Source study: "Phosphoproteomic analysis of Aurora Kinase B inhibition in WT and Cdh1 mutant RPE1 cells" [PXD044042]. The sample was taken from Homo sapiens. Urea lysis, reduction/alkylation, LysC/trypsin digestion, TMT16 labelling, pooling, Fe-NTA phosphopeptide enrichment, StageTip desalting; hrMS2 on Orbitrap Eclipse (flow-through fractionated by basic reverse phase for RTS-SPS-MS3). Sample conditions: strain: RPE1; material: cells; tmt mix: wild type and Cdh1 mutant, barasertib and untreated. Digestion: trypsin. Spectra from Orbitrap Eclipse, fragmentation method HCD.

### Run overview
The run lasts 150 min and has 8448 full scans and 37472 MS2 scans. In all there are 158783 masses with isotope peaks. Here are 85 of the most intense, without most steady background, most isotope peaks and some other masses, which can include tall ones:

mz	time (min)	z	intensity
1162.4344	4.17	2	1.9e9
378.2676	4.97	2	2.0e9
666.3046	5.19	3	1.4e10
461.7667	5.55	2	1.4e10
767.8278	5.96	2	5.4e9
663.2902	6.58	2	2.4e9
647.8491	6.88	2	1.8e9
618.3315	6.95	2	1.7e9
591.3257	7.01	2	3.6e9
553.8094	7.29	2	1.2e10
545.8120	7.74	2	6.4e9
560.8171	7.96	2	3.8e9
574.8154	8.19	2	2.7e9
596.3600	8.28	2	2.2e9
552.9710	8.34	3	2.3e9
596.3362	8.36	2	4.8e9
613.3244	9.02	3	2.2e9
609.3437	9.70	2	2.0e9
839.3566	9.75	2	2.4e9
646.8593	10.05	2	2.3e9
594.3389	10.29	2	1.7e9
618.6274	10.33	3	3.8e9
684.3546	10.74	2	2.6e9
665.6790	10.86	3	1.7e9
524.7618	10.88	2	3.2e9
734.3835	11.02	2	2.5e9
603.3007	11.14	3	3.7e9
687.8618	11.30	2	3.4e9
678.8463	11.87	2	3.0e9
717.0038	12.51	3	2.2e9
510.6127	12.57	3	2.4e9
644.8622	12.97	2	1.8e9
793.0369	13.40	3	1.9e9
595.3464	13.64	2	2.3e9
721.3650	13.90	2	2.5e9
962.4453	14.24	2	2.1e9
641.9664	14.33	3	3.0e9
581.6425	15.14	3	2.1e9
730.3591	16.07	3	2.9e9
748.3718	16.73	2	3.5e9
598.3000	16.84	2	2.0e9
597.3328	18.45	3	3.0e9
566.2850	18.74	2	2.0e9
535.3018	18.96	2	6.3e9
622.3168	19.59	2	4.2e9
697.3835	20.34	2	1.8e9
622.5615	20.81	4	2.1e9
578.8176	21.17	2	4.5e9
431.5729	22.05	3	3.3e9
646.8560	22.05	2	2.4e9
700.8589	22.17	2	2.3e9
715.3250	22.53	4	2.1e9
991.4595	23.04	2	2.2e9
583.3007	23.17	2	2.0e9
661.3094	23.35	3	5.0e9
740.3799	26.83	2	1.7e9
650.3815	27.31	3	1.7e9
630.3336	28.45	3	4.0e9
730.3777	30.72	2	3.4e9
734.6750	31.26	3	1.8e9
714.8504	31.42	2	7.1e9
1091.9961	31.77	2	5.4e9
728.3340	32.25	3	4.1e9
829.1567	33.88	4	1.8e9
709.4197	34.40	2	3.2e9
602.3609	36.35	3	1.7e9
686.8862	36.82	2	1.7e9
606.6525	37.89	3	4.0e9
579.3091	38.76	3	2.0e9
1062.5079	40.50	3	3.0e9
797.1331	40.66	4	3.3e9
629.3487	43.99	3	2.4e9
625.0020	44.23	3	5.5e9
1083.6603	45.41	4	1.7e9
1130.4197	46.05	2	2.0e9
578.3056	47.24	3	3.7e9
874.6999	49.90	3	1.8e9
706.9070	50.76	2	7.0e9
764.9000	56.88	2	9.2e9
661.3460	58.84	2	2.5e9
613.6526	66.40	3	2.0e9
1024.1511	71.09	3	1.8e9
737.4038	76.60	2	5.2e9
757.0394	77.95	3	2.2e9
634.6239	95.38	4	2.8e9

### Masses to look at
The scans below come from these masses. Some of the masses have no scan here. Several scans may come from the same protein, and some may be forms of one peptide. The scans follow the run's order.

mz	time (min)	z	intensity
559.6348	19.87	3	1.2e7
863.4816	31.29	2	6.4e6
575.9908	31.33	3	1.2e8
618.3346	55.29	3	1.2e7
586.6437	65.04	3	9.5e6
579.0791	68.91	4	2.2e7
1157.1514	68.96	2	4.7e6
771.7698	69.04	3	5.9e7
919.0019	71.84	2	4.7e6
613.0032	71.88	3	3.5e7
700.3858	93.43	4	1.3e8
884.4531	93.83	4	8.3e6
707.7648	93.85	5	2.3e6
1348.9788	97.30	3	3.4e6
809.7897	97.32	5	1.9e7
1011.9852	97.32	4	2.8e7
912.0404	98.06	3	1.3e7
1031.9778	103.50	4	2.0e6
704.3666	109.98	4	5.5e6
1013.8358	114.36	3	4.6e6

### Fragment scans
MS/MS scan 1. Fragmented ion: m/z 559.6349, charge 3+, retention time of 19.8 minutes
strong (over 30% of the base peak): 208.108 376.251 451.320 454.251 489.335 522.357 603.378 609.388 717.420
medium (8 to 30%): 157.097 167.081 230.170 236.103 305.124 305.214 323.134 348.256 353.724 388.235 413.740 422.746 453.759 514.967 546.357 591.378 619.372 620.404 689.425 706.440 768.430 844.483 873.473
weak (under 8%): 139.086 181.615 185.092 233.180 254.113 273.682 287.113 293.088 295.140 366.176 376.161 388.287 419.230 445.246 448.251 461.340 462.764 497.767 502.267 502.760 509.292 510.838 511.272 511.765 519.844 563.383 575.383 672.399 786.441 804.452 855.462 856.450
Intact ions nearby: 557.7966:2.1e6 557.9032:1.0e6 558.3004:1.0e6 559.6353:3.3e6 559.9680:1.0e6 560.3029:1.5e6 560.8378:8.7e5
Annotated peaks:
| m/z | ion |
|---|---|
| 157.097 | int(PS-CO) |
| 167.081 | int(PS-H2O) |
| 185.092 | int(PS) |
| 305.214 | cleaved tag |
| 348.256 | a1 |
| 353.724 | y4^2 |
| 376.251 | b1 |
| 388.235 | y5-H3PO4^2 |
| 451.320 | y1 |
| 461.340 | a2 |
| 489.335 | b2 |
| 522.357 | y2 |
| 546.357 | b3 |
| 575.383 | a4 |
| 591.378 | y3-H2O |
| 603.378 | b4 |
| 609.388 | y3 |
| 689.425 | a5 |
| 706.440 | y4 |
| 717.420 | b5 |
| 786.441 | b6-H2O |
| 804.452 | b6 |
| 873.473 | b7-H3PO4 |
Candidate sequences:
1. [TMTpro]-ALGGNSS[Phospho]PSAK[TMTpro] (99%)
From: Large ribosomal subunit protein P2 (RPLP2, P05387)

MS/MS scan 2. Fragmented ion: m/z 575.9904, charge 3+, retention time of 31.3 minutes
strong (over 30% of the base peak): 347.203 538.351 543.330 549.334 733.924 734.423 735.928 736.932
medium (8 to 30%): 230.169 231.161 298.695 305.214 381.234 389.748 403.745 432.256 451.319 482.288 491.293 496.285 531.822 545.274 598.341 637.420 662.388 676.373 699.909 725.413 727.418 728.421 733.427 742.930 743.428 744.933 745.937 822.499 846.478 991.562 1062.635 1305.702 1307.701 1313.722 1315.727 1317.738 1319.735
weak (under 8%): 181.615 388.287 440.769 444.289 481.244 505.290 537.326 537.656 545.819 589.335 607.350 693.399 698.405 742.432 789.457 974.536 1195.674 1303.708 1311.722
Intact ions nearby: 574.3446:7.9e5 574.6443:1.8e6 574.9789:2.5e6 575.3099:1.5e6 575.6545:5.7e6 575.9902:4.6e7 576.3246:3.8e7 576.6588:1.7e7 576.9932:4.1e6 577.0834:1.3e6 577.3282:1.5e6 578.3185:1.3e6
Annotated peaks:
| m/z | ion |
|---|---|
| 231.161 | b1^2 |
| 305.214 | cleaved tag |
| 347.203 | b3-H3PO4^2 |
| 403.745 | b4-H3PO4^2 |
| 432.256 | b5-H3PO4^2 |
| 451.319 | y1 |
| 481.244 | b5^2 |
| 496.285 | b6-H3PO4^2 |
| 538.351 | y2 |
| 543.330 | p-H3PO4^3 |
| 545.274 | b6^2 |
| 545.819 | b7-H3PO4^2 |
| 589.335 | b8-H3PO4^2 |
| 607.350 | b2-NH3 |
| 637.420 | y3 |
| 693.399 | b3-H3PO4 |
| 822.499 | y5 |
| 991.562 | b6-H3PO4 |
Candidate sequences:
1. [TMTpro]-RYS[Phospho]LGQVSK[TMTpro] (99%)
From: Ventricular zone-expressed PH domain-containing protein homolog 1 (VEPH1, Q14D04)

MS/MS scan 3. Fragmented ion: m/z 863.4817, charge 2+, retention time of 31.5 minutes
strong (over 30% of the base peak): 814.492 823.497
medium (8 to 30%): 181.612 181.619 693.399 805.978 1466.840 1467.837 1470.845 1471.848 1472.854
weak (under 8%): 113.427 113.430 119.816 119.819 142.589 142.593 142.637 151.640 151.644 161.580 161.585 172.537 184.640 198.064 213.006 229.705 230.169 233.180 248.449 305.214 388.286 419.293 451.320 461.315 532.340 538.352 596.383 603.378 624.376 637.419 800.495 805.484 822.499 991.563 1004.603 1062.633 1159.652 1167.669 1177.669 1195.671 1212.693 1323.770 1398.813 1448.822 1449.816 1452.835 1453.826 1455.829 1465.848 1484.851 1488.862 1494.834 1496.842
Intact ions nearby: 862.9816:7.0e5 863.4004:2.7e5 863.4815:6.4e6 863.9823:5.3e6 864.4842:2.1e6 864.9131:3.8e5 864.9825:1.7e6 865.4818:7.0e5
Same neutral mass as scan 2, at another charge and at about the same time. Recurring here: scan 2's y1, y2, y3 and y5.
Annotated peaks:
| m/z | ion |
|---|---|
| 305.214 | cleaved tag |
| 451.320 | y1 |
| 461.315 | b1 |
| 538.352 | y2 |
| 596.383 | a2 |
| 624.376 | b2 |
| 637.419 | y3 |
| 693.399 | b3-H3PO4 |
| 814.492 | p-H3PO4^2 |
| 822.499 | y5 |
| 991.563 | b6-H3PO4 |
| 1004.603 | y7-H3PO4 |
| 1167.669 | y8-H3PO4 |
| 1177.669 | b8-H3PO4 |
Candidate sequences:
1. [TMTpro]-RYS[Phospho]LGQVSK[TMTpro] (99%)
From: Ventricular zone-expressed PH domain-containing protein homolog 1 (VEPH1, Q14D04)

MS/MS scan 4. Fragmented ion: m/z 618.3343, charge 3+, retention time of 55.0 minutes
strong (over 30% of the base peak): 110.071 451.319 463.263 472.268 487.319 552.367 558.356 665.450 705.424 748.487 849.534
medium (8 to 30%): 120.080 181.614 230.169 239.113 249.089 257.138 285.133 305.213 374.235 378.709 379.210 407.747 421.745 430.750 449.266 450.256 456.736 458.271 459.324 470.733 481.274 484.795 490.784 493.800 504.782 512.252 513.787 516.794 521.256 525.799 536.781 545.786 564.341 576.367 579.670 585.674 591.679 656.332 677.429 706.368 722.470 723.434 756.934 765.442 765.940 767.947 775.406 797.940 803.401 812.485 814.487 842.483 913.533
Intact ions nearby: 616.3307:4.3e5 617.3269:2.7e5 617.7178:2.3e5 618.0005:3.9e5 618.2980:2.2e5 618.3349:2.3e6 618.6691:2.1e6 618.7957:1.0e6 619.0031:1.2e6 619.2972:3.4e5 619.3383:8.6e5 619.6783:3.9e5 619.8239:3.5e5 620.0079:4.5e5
Annotated peaks:
| m/z | ion |
|---|---|
| 110.071 | imm H |
| 120.080 | imm F |
| 239.113 | int(HT) |
| 249.089 | int(TM[Oxidation]) |
| 257.138 | int(FH-CO) |
| 285.133 | int(FH) |
| 305.213 | cleaved tag |
| 421.745 | b5-H3PO4^2 |
| 451.319 | y1 |
| 470.733 | b5^2 |
| 472.268 | b6-H3PO4^2 |
| 487.319 | b2-H3PO4 |
| 493.800 | y6-CH4SO^2 |
| 512.252 | b6-H2O^2 |
| 516.794 | y6-H2O^2 |
| 521.256 | b6^2 |
| 525.799 | y6^2 |
| 545.786 | b7-H3PO4^2 |
| 552.367 | y2 |
| 558.356 | b3-H3PO4 |
| 585.674 | p-H3PO4^3 |
| 656.332 | b3 |
| 665.450 | y3 |
| 705.424 | b4-H3PO4 |
| 748.487 | y4-CH4SO |
| 775.406 | a4 |
| 803.401 | b4 |
| 812.485 | y4 |
| 842.483 | b5-H3PO4 |
| 849.534 | y5-CH4SO |
| 913.533 | y5 |
Candidate sequences:
1. [TMTpro]-S[Phospho]LAFHTM[Oxidation]LTK[TMTpro] (99%)
From: Ventricular zone-expressed PH domain-containing protein homolog 1 (VEPH1, Q14D04)

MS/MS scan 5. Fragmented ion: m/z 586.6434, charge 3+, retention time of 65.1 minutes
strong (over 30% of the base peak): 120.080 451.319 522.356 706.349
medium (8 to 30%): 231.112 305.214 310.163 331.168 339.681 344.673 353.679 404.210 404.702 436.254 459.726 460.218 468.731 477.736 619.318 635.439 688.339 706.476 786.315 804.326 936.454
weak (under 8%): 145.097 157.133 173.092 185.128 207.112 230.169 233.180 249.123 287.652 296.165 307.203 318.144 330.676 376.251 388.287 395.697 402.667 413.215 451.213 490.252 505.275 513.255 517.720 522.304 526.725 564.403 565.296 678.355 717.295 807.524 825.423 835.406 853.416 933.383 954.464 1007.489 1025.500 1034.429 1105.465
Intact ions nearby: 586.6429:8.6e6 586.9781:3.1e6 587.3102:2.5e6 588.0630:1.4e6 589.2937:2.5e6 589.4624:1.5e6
Annotated peaks:
| m/z | ion |
|---|---|
| 120.080 | imm F |
| 145.097 | int(TA-CO) |
| 157.133 | int(AI-CO) |
| 173.092 | int(TA) |
| 185.128 | int(AI) |
| 231.112 | int(FT-H2O) |
| 249.123 | int(FT) |
| 305.214 | cleaved tag |
| 436.254 | b1 |
| 451.319 | y1 |
| 505.275 | b2-H3PO4 |
| 522.356 | y2 |
| 619.318 | b3-H3PO4 |
| 635.439 | y3 |
| 706.349 | b4-H3PO4 |
| 706.476 | y4 |
| 717.295 | b3 |
| 786.315 | b4-H2O |
| 804.326 | b4 |
| 807.524 | y5 |
| 853.416 | b5-H3PO4 |
| 933.383 | b5-H2O |
| 954.464 | b6-H3PO4 |
| 1025.500 | b7-H3PO4 |
| 1034.429 | b6-H2O |
| 1105.465 | b7-H2O |
Candidate sequences:
1. [TMTpro]-MS[Phospho]NSFTAIAK[TMTpro] (99%)
From: Ventricular zone-expressed PH domain-containing protein homolog 1 (VEPH1, Q14D04)

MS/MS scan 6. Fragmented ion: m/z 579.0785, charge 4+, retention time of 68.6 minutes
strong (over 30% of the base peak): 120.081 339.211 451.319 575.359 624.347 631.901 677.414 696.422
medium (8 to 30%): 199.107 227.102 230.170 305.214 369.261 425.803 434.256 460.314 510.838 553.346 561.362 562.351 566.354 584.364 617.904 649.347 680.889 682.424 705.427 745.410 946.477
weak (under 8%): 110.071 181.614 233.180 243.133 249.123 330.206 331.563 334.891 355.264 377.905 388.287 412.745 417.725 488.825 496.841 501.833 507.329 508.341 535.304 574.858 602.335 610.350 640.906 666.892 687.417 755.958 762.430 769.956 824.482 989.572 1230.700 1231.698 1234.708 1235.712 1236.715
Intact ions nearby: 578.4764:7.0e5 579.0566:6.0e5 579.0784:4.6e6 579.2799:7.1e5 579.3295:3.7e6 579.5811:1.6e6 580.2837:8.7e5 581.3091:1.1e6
Annotated peaks:
| m/z | ion |
|---|---|
| 120.081 | imm F |
| 199.107 | int(PE-CO) |
| 227.102 | int(PE) |
| 243.133 | int(EI) |
| 305.214 | cleaved tag |
| 330.206 | y3-H2O^2 |
| 339.211 | y3^2 |
| 369.261 | b1^2 |
| 412.745 | y4^2 |
| 425.803 | b2^2 |
| 451.319 | y1 |
| 460.314 | b3-H3PO4^2 |
| 510.838 | b4-H3PO4^2 |
| 562.351 | y2-H2O |
| 575.359 | b5-H3PO4^2 |
| 624.347 | b5^2 |
| 631.901 | b6-H3PO4^2 |
| 677.414 | y3 |
| 680.889 | b6^2 |
| 696.422 | b7-H3PO4^2 |
| 745.410 | b7^2 |
| 769.956 | b8-H3PO4^2 |
| 824.482 | y4 |
Candidate sequences:
1. [TMTpro]-K[TMTpro]IS[Phospho]TEIEFPEK[TMTpro] (95%)
From: Ventricular zone-expressed PH domain-containing protein homolog 1 (VEPH1, Q14D04)

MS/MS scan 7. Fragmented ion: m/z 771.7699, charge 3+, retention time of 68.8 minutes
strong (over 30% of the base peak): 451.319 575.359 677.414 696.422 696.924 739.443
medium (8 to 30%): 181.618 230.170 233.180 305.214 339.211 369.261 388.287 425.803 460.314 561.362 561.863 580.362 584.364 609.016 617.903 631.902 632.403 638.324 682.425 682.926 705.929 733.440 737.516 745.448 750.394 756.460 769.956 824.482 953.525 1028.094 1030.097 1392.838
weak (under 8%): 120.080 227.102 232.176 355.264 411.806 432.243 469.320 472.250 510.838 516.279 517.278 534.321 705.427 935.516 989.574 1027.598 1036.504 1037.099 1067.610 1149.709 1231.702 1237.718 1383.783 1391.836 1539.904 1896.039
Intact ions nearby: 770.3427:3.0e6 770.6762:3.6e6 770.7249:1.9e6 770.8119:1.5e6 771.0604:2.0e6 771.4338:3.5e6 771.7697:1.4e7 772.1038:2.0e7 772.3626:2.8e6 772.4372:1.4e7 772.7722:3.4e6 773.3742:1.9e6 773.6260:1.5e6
The same neutral mass as scan 6, at another charge and at about the same time. Shared peaks include that scan's b1^2, b2^2, y1, y3, y3^2 and y4.
Annotated peaks:
| m/z | ion |
|---|---|
| 120.080 | imm F |
| 227.102 | int(PE) |
| 305.214 | cleaved tag |
| 339.211 | y3^2 |
| 369.261 | b1^2 |
| 425.803 | b2^2 |
| 451.319 | y1 |
| 460.314 | b3-H3PO4^2 |
| 510.838 | b4-H3PO4^2 |
| 575.359 | b5-H3PO4^2 |
| 580.362 | y2 |
| 631.902 | b6-H3PO4^2 |
| 632.403 | b6-H3PO4^2+i |
| 677.414 | y3 |
| 696.422 | b7-H3PO4^2 |
| 696.924 | b7-H3PO4^2+i |
| 737.516 | b1 |
| 769.956 | b8-H3PO4^2 |
| 824.482 | y4 |
| 935.516 | y5-H2O |
| 953.525 | y5 |
| 1149.709 | b5-H3PO4 |
| 1391.836 | b7-H3PO4 |
| 1392.838 | b7-H3PO4+i |
Candidate sequences:
1. [TMTpro]-K[TMTpro]IS[Phospho]TEIEFPEK[TMTpro] (70%)
2. [TMTpro]-K[TMTpro]IST[Phospho]EIEFPEK[TMTpro] (30%)
The peaks do not settle the modification site.
From: Ventricular zone-expressed PH domain-containing protein homolog 1 (VEPH1, Q14D04)

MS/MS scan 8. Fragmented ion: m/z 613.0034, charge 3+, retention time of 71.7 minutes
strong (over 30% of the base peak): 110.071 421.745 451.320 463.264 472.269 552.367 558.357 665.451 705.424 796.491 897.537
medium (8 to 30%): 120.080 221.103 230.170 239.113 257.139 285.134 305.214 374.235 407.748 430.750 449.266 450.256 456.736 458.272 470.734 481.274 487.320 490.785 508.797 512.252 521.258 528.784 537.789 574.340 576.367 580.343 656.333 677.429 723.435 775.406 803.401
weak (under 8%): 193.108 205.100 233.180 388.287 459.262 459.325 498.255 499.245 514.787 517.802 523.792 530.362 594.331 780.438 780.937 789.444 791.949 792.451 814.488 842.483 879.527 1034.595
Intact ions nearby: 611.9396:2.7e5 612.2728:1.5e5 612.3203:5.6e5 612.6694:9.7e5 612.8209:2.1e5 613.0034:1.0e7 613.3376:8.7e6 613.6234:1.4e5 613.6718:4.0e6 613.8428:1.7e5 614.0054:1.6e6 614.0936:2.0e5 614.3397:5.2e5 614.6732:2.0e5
Relative to scan 4, this peptide measures about 15.99 Da lighter. Recurring here: that scan's b3, b4, b5^2, b6^2, y1, y2 and y3. Shifted by that mass, divided by the ion's charge: that scan's y4 to 796.491, y5 to 897.537, y6^2 to 517.802.
Annotated peaks:
| m/z | ion |
|---|---|
| 110.071 | imm H |
| 120.080 | imm F |
| 221.103 | int(HT-H2O) |
| 239.113 | int(HT) |
| 257.139 | int(FH-CO) |
| 285.134 | int(FH) |
| 305.214 | cleaved tag |
| 421.745 | b5-H3PO4^2 |
| 451.320 | y1 |
| 470.734 | b5^2 |
| 472.269 | b6-H3PO4^2 |
| 487.320 | b2-H3PO4 |
| 508.797 | y6-H2O^2 |
| 512.252 | b6-H2O^2 |
| 517.802 | y6^2 |
| 521.258 | b6^2 |
| 537.789 | b7-H3PO4^2 |
| 552.367 | y2 |
| 558.357 | b3-H3PO4 |
| 580.343 | p-H3PO4^3 |
| 594.331 | b8-H3PO4^2 |
| 656.333 | b3 |
| 665.451 | y3 |
| 705.424 | b4-H3PO4 |
| 775.406 | a4 |
| 796.491 | y4 |
| 803.401 | b4 |
| 842.483 | b5-H3PO4 |
| 879.527 | y5-H2O |
| 897.537 | y5 |
| 1034.595 | y6 |
Candidate sequences:
1. [TMTpro]-S[Phospho]LAFHTMLTK[TMTpro] (99%)
From: Ventricular zone-expressed PH domain-containing protein homolog 1 (VEPH1, Q14D04)

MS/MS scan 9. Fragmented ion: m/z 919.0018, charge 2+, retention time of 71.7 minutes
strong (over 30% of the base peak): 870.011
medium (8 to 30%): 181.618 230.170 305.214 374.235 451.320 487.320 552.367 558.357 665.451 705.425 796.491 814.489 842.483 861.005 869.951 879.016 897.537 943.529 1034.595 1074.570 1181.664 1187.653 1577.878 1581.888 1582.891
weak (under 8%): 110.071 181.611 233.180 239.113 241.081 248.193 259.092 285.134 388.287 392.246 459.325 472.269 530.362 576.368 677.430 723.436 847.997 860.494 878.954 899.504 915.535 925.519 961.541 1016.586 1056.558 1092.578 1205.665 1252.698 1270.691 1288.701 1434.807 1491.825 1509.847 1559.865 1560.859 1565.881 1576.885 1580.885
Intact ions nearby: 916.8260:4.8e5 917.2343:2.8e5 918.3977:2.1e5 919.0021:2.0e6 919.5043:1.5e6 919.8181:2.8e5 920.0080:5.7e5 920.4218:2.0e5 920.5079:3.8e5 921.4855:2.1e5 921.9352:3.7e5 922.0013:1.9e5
Same neutral mass as scan 8, at another charge and at about the same time. Shared peaks include that scan's y1, y2, y3, y4, y5 and y6.
Annotated peaks:
| m/z | ion |
|---|---|
| 110.071 | imm H |
| 239.113 | int(HT) |
| 285.134 | int(FH) |
| 305.214 | cleaved tag |
| 451.320 | y1 |
| 472.269 | b6-H3PO4^2 |
| 487.320 | b2-H3PO4 |
| 552.367 | y2 |
| 558.357 | b3-H3PO4 |
| 665.451 | y3 |
| 705.425 | b4-H3PO4 |
| 796.491 | y4 |
| 842.483 | b5-H3PO4 |
| 870.011 | p-H3PO4^2 |
| 897.537 | y5 |
| 943.529 | b6-H3PO4 |
| 1016.586 | y6-H2O |
| 1034.595 | y6 |
| 1074.570 | b7-H3PO4 |
| 1181.664 | y7 |
| 1187.653 | b8-H3PO4 |
| 1252.698 | y8 |
| 1288.701 | b9-H3PO4 |
Candidate sequences:
1. [TMTpro]-S[Phospho]LAFHTMLTK[TMTpro] (99%)
From: Ventricular zone-expressed PH domain-containing protein homolog 1 (VEPH1, Q14D04)

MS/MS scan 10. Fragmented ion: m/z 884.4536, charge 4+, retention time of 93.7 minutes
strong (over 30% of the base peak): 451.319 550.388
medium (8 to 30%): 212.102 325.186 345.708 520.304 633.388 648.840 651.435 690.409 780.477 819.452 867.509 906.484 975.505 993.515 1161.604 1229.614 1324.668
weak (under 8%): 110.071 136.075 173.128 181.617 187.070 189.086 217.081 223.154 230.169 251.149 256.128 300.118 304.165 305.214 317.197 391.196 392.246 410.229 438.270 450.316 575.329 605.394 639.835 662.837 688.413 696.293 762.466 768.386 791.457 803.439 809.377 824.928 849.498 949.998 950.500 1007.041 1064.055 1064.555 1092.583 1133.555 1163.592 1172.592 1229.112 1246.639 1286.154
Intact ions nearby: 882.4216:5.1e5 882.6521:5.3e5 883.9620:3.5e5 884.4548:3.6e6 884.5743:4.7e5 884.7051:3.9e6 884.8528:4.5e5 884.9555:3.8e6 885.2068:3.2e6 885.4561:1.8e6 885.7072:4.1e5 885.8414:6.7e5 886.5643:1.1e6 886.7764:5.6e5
Annotated peaks:
| m/z | ion |
|---|---|
| 110.071 | imm H |
| 136.075 | imm Y |
| 187.070 | int(GE) |
| 189.086 | int(ES-CO) |
| 212.102 | int(PN) |
| 217.081 | int(ES) |
| 223.154 | int(IH-CO) |
| 251.149 | int(IH) |
| 305.214 | cleaved tag |
| 325.186 | int(PNI) |
| 392.246 | b1 |
| 438.270 | int(PNII) |
| 451.319 | y1 |
| 520.304 | b2 |
| 550.388 | y2 |
| 575.329 | int(PNIIH) |
| 605.394 | a3 |
| 633.388 | b3 |
| 651.435 | y3 |
| 688.413 | int(PNIIHI) |
| 690.409 | b4 |
| 762.466 | y4-H2O |
| 780.477 | y4 |
| 791.457 | a5 |
| 819.452 | b5 |
| 849.498 | y5-H2O |
| 867.509 | y5 |
| 906.484 | b6 |
| 949.998 | b15-H3PO4^2 |
| 950.500 | b15-H3PO4^2+i |
| 975.505 | b7-H2O |
| 993.515 | b7 |
| 1064.055 | b17-H3PO4^2 |
| 1064.555 | b17-H3PO4^2+i |
| 1092.583 | b8 |
| 1161.604 | b9-H3PO4 |
| 1229.112 | b20-H3PO4^2 |
| 1229.614 | b20-H3PO4^2+i |
| 1324.668 | b10-H3PO4 |
Candidate sequences:
1. [TMTpro]-SQLGESSVS[Phospho]YPNIIHIDSENLSETVK[TMTpro] (99%)
From: Ventricular zone-expressed PH domain-containing protein homolog 1 (VEPH1, Q14D04)

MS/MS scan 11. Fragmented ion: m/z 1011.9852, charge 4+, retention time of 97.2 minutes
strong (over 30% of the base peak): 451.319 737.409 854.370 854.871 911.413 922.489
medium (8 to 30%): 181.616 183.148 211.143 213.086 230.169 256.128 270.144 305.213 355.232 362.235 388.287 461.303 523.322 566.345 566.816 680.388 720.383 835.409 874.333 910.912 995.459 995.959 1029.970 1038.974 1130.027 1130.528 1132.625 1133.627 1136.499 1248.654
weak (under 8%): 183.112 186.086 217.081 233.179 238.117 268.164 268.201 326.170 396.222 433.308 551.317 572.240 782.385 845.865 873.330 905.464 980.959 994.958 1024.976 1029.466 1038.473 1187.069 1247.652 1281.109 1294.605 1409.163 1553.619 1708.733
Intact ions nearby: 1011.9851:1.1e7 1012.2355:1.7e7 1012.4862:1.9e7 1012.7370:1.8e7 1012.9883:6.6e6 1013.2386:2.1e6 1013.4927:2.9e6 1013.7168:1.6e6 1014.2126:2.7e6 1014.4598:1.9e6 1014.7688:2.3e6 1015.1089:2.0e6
Annotated peaks:
| m/z | ion |
|---|---|
| 183.148 | int(IP-CO) |
| 186.086 | int(GQ) |
| 211.143 | int(IP) |
| 213.086 | int(DP) |
| 238.117 | int(PAS-H2O) |
| 256.128 | int(PAS) |
| 268.164 | int(PLG) |
| 305.213 | cleaved tag |
| 326.170 | int(DIP) |
| 362.235 | b1 |
| 396.222 | int(PLGQ) |
| 433.308 | a2 |
| 451.319 | y1 |
| 461.303 | b2 |
| 566.345 | y2 |
| 566.816 | y8^2 |
| 680.388 | y3 |
| 720.383 | b5 |
| 737.409 | y4 |
| 835.409 | b6 |
| 845.865 | b14-NH3^2 |
| 854.370 | b14^2 |
| 854.871 | b14^2+i |
| 905.464 | y6-NH3 |
| 910.912 | b15^2 |
| 911.413 | b15^2+i |
| 922.489 | y6 |
| 994.958 | b17^2 |
| 995.459 | b17^2+i |
| 995.959 | b17^2+2i |
| 1029.466 | b18-H2O^2 |
| 1029.970 | b18-H2O^2+i |
| 1038.473 | b18^2 |
| 1130.027 | b20-NH3^2 |
| 1130.528 | b20-NH3^2+i |
| 1132.625 | y8 |
| 1133.627 | y8+i |
| 1136.499 | b9 |
| 1247.652 | y9 |
| 1248.654 | y9+i |
Candidate sequences:
1. [TMTpro]-GVGSDDGEDENRGDIPASISLS[Phospho]EIDPLGQGNDK[TMTpro] (40%)
2. [TMTpro]-GVGSDDGEDENRGDIPASIS[Phospho]LSEIDPLGQGNDK[TMTpro] (35%)
3. [TMTpro]-GVGSDDGEDENRGDIPAS[Phospho]ISLSEIDPLGQGNDK[TMTpro] (25%)
The peaks do not settle the modification site.
From: Ventricular zone-expressed PH domain-containing protein homolog 1 (VEPH1, Q14D04)

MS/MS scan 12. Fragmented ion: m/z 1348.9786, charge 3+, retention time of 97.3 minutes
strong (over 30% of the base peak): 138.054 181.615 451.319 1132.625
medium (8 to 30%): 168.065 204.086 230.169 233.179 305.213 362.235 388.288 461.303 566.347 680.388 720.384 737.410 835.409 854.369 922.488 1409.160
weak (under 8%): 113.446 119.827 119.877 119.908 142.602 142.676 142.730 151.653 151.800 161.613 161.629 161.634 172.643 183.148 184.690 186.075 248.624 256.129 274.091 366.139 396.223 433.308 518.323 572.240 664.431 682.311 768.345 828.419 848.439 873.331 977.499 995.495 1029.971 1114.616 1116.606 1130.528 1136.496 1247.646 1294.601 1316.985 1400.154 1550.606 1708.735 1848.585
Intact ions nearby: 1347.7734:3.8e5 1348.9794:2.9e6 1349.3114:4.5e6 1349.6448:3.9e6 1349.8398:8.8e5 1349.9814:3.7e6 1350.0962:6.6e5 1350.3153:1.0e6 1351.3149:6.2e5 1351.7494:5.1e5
Annotated peaks:
| m/z | ion |
|---|---|
| 256.129 | int(PAS) |
| 305.213 | cleaved tag |
| 362.235 | b1 |
| 396.223 | int(PLGQ) |
| 433.308 | a2 |
| 451.319 | y1 |
| 461.303 | b2 |
| 518.323 | b3 |
| 566.347 | y2 |
| 680.388 | y3 |
| 720.384 | b5 |
| 737.410 | y4 |
| 768.345 | b12^2 |
| 835.409 | b6 |
| 848.439 | y5-NH3 |
| 854.369 | b14^2 |
| 922.488 | y6 |
| 1114.616 | y8-H2O |
| 1132.625 | y8 |
| 1136.496 | b9 |
| 1247.646 | y9 |
Candidate sequences:
1. [TMTpro]-GVGSDDGEDENRGDIPASISLS[Phospho]EIDPLGQGNDK[TMTpro] (35%)
2. [TMTpro]-GVGSDDGEDENRGDIPASIS[Phospho]LSEIDPLGQGNDK[TMTpro] (30%)
3. [TMTpro]-GVGSDDGEDENRGDIPAS[Phospho]ISLSEIDPLGQGNDK[TMTpro] (20%)
The peaks do not settle the modification site.
From: Ventricular zone-expressed PH domain-containing protein homolog 1 (VEPH1, Q14D04)

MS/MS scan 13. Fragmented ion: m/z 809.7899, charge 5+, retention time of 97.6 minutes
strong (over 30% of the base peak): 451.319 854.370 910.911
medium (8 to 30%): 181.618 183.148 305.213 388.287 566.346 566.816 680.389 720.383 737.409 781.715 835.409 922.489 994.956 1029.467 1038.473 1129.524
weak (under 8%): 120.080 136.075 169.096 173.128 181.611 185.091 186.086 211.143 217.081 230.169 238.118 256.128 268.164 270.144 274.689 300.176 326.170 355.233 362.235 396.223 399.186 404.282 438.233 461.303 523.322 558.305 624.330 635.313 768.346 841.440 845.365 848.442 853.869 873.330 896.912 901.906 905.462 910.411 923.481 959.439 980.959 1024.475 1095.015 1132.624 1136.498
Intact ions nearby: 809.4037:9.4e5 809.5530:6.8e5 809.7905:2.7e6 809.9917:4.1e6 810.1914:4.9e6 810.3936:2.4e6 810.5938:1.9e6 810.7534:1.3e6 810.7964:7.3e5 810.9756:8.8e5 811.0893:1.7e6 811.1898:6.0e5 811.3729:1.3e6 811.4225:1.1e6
Annotated peaks:
| m/z | ion |
|---|---|
| 169.096 | int(PA) |
| 183.148 | int(IP-CO) |
| 186.086 | int(GQ) |
| 211.143 | int(IP) |
| 217.081 | int(SE) |
| 238.118 | int(PAS-H2O) |
| 256.128 | int(PAS) |
| 268.164 | int(PLG) |
| 305.213 | cleaved tag |
| 326.170 | int(DIP) |
| 362.235 | b1 |
| 396.223 | int(PLGQ) |
| 451.319 | y1 |
| 461.303 | b2 |
| 558.305 | y8-NH3^2 |
| 566.346 | y2 |
| 566.816 | y8^2 |
| 624.330 | y9^2 |
| 680.389 | y3 |
| 720.383 | b5 |
| 737.409 | y4 |
| 768.346 | b12^2 |
| 835.409 | b6 |
| 845.365 | b14-H2O^2 |
| 848.442 | y5-NH3 |
| 854.370 | b14^2 |
| 901.906 | b15-H2O^2 |
| 905.462 | y6-NH3 |
| 910.911 | b15^2 |
| 922.489 | y6 |
| 959.439 | b16^2 |
| 994.956 | b17^2 |
| 1029.467 | b18-H2O^2 |
| 1038.473 | b18^2 |
| 1095.015 | b19^2 |
| 1129.524 | b20-H3PO4^2 |
| 1132.624 | y8 |
| 1136.498 | b9 |
Candidate sequences:
1. [TMTpro]-GVGSDDGEDENRGDIPASIS[Phospho]LSEIDPLGQGNDK[TMTpro] (70%)
2. [TMTpro]-GVGSDDGEDENRGDIPASISLS[Phospho]EIDPLGQGNDK[TMTpro] (15%)
3. [TMTpro]-GVGSDDGEDENRGDIPAS[Phospho]ISLSEIDPLGQGNDK[TMTpro] (10%)
The peaks do not settle the modification site.
From: Ventricular zone-expressed PH domain-containing protein homolog 1 (VEPH1, Q14D04)

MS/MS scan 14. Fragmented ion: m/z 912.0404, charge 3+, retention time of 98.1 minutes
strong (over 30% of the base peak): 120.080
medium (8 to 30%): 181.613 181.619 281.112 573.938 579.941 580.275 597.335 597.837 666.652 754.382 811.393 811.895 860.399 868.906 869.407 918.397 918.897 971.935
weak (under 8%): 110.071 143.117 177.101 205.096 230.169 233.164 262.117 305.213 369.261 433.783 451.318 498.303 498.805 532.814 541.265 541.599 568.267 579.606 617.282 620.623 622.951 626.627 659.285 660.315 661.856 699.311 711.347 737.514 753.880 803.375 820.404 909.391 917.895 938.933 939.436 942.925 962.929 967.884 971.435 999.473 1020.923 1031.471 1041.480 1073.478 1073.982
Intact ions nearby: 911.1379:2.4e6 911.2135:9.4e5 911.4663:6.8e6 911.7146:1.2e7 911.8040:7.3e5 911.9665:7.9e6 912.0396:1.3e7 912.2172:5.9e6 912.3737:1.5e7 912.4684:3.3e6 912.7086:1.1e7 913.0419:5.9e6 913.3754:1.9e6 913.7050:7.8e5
Annotated peaks:
| m/z | ion |
|---|---|
| 120.080 | imm F |
| 262.117 | int(GFG) |
| 281.112 | y2 |
| 305.213 | cleaved tag |
| 369.261 | b1^2 |
| 433.783 | b2^2 |
| 498.303 | b3^2 |
| 498.805 | b3^2+i |
| 532.814 | b4-H3PO4^2 |
| 580.275 | y5-H2O |
| 597.335 | b5-H3PO4^2 |
| 597.837 | b5-H3PO4^2+i |
| 661.856 | b6-H3PO4^2 |
| 737.514 | b1 |
| 917.895 | b10-H3PO4^2 |
| 918.397 | b10-H3PO4^2+i |
| 918.897 | b10-H3PO4^2+2i |
Candidate sequences:
1. [TMTpro]-K[TMTpro]EES[Phospho]EES[Phospho]DDDM[Oxidation]GFGLFD (99%)
From: Large ribosomal subunit protein P2 (RPLP2, P05387) (or a close relative)

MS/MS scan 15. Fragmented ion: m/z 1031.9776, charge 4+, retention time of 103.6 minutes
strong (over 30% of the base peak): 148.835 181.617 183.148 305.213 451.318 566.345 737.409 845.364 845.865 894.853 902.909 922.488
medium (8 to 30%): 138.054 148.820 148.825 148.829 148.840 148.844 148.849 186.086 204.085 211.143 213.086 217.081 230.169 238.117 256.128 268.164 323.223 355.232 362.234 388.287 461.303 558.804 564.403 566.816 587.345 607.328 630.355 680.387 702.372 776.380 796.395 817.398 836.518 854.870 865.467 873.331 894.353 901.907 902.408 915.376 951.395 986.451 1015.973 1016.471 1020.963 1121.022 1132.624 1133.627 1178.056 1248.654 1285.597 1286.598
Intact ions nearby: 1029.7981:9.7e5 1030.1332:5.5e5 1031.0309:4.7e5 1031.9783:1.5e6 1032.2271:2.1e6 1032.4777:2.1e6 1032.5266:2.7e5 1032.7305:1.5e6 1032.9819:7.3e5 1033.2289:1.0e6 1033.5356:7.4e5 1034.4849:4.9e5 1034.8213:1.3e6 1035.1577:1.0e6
Annotated peaks:
| m/z | ion |
|---|---|
| 238.117 | int(PAS-H2O) |
| 256.128 | int(PAS) |
| 268.164 | int(PLG) |
| 305.213 | cleaved tag |
| 362.234 | b1 |
| 451.318 | y1 |
| 461.303 | b2 |
| 566.345 | y2 |
| 566.816 | y8^2 |
| 587.345 | b4-H3PO4 |
| 680.387 | y3 |
| 702.372 | b5-H3PO4 |
| 737.409 | y4 |
| 817.398 | b6-H3PO4 |
| 845.364 | b14-H3PO4^2 |
| 845.865 | b14-H3PO4^2+i |
| 865.467 | y5 |
| 894.353 | b14^2 |
| 894.853 | b14^2+i |
| 901.907 | b15-H3PO4^2 |
| 902.408 | b15-H3PO4^2+i |
| 902.909 | b15-H3PO4^2+2i |
| 915.376 | b6 |
| 922.488 | y6 |
| 1132.624 | y8 |
| 1133.627 | y8+i |
Candidate sequences:
1. [TMTpro]-GVGS[Phospho]DDGEDENRGDIPASIS[Phospho]LSEIDPLGQGNDK[TMTpro] (30%)
2. [TMTpro]-GVGS[Phospho]DDGEDENRGDIPASISLS[Phospho]EIDPLGQGNDK[TMTpro] (30%)
3. [TMTpro]-GVGS[Phospho]DDGEDENRGDIPAS[Phospho]ISLSEIDPLGQGNDK[TMTpro] (30%)
The peaks do not settle the modification site.
From: Ventricular zone-expressed PH domain-containing protein homolog 1 (VEPH1, Q14D04)

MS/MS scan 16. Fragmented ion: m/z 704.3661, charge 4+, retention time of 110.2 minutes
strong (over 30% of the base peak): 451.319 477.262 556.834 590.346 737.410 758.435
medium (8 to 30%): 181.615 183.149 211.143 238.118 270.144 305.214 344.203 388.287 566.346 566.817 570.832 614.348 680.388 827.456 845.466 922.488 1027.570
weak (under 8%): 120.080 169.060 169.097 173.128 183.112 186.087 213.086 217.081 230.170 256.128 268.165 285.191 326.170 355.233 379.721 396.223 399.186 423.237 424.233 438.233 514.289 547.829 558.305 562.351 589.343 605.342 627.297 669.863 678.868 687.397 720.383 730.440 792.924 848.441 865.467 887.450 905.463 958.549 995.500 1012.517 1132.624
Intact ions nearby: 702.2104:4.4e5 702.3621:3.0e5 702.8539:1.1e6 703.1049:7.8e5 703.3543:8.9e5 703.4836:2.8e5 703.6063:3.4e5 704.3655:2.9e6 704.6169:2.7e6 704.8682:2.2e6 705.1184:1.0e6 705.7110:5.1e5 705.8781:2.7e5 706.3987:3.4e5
Annotated peaks:
| m/z | ion |
|---|---|
| 169.097 | int(PA) |
| 183.149 | int(IP-CO) |
| 186.087 | int(GQ) |
| 211.143 | int(IP) |
| 213.086 | int(DP) |
| 217.081 | int(SE) |
| 238.118 | int(PAS-H2O) |
| 256.128 | int(PAS) |
| 268.165 | int(PLG) |
| 305.214 | cleaved tag |
| 326.170 | int(DIP) |
| 396.223 | int(PLGQ) |
| 424.233 | y5-H2O^2 |
| 451.319 | y1 |
| 477.262 | b2 |
| 558.305 | y8-NH3^2 |
| 562.351 | a3 |
| 566.346 | y2 |
| 566.817 | y8^2 |
| 590.346 | b3 |
| 680.388 | y3 |
| 687.397 | b4 |
| 720.383 | y4-NH3 |
| 730.440 | a5 |
| 737.410 | y4 |
| 758.435 | b5 |
| 827.456 | b6-H2O |
| 845.466 | b6 |
| 848.441 | y5-NH3 |
| 865.467 | y5 |
| 905.463 | y6-NH3 |
| 922.488 | y6 |
| 958.549 | b7 |
| 1027.570 | b8-H3PO4 |
| 1132.624 | y8 |
Candidate sequences:
1. [TMTpro]-GDIPASIS[Phospho]LSEIDPLGQGNDK[TMTpro] (98%)
From: Ventricular zone-expressed PH domain-containing protein homolog 1 (VEPH1, Q14D04)

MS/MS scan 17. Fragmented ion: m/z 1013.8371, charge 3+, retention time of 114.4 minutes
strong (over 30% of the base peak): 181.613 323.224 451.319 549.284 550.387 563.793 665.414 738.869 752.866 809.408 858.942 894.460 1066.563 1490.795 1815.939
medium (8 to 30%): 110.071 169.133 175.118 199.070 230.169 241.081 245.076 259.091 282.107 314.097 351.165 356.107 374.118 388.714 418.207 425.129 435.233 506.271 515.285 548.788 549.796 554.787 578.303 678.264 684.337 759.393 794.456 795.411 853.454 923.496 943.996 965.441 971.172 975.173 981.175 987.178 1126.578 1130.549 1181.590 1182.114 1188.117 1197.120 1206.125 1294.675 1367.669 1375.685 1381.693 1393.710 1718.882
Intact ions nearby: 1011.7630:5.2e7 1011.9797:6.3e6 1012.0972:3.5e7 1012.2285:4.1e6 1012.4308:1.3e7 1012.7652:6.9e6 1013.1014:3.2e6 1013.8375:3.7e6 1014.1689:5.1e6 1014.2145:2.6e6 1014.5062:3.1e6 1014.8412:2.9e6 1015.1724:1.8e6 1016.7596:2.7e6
Annotated peaks: none made
Candidate sequences: no peptide assigned

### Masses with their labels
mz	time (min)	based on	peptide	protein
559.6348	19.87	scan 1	[TMTpro]-ALGGNSS[Phospho]PSAK[TMTpro]	RPLP2
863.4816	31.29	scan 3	[TMTpro]-RYS[Phospho]LGQVSK[TMTpro]	VEPH1
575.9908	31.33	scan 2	[TMTpro]-RYS[Phospho]LGQVSK[TMTpro]	VEPH1
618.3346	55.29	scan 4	[TMTpro]-S[Phospho]LAFHTM[Oxidation]LTK[TMTpro]	VEPH1
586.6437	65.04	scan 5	[TMTpro]-MS[Phospho]NSFTAIAK[TMTpro]	VEPH1
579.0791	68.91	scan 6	[TMTpro]-K[TMTpro]IS[Phospho]TEIEFPEK[TMTpro]	VEPH1
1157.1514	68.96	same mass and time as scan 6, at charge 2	[TMTpro]-K[TMTpro]IS[Phospho]TEIEFPEK[TMTpro]	VEPH1
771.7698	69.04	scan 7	[TMTpro]-K[TMTpro]IS[Phospho]TEIEFPEK[TMTpro] (site uncertain)	VEPH1
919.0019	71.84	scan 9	[TMTpro]-S[Phospho]LAFHTMLTK[TMTpro]	VEPH1
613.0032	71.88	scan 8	[TMTpro]-S[Phospho]LAFHTMLTK[TMTpro]	VEPH1
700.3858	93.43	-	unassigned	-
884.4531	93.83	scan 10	[TMTpro]-SQLGESSVS[Phospho]YPNIIHIDSENLSETVK[TMTpro]	VEPH1
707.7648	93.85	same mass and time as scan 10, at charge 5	[TMTpro]-SQLGESSVS[Phospho]YPNIIHIDSENLSETVK[TMTpro]	VEPH1
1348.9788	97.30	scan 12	[TMTpro]-GVGSDDGEDENRGDIPASISLS[Phospho]EIDPLGQGNDK[TMTpro] (site uncertain)	VEPH1
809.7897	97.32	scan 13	[TMTpro]-GVGSDDGEDENRGDIPASIS[Phospho]LSEIDPLGQGNDK[TMTpro] (site uncertain)	VEPH1
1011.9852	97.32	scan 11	[TMTpro]-GVGSDDGEDENRGDIPASISLS[Phospho]EIDPLGQGNDK[TMTpro] (site uncertain)	VEPH1
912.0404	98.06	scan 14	[TMTpro]-K[TMTpro]EES[Phospho]EES[Phospho]DDDM[Oxidation]GFGLFD	RPLP2 (or a close relative)
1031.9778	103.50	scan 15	[TMTpro]-GVGS[Phospho]DDGEDENRGDIPASIS[Phospho]LSEIDPLGQGNDK[TMTpro] (site uncertain)	VEPH1
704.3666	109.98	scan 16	[TMTpro]-GDIPASIS[Phospho]LSEIDPLGQGNDK[TMTpro]	VEPH1
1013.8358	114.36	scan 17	unassigned	-

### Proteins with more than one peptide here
- Scans 1 and 14: 2 peptides of Large ribosomal subunit protein P2 (RPLP2, P05387). These scans cover residues 11-21 and 99-115 of its 115 residues. 1 of the peptides could also come from a close relative.
- Scans 2, 3, 4, 5, 6, 7, 8, 9, 10, 11, 12, 13, 15 and 16: 7 peptides of Ventricular zone-expressed PH domain-containing protein homolog 1 (VEPH1, Q14D04). These scans cover residues 352-361, 378-388, 428-436, 449-491 and 501-526 of its 833 residues.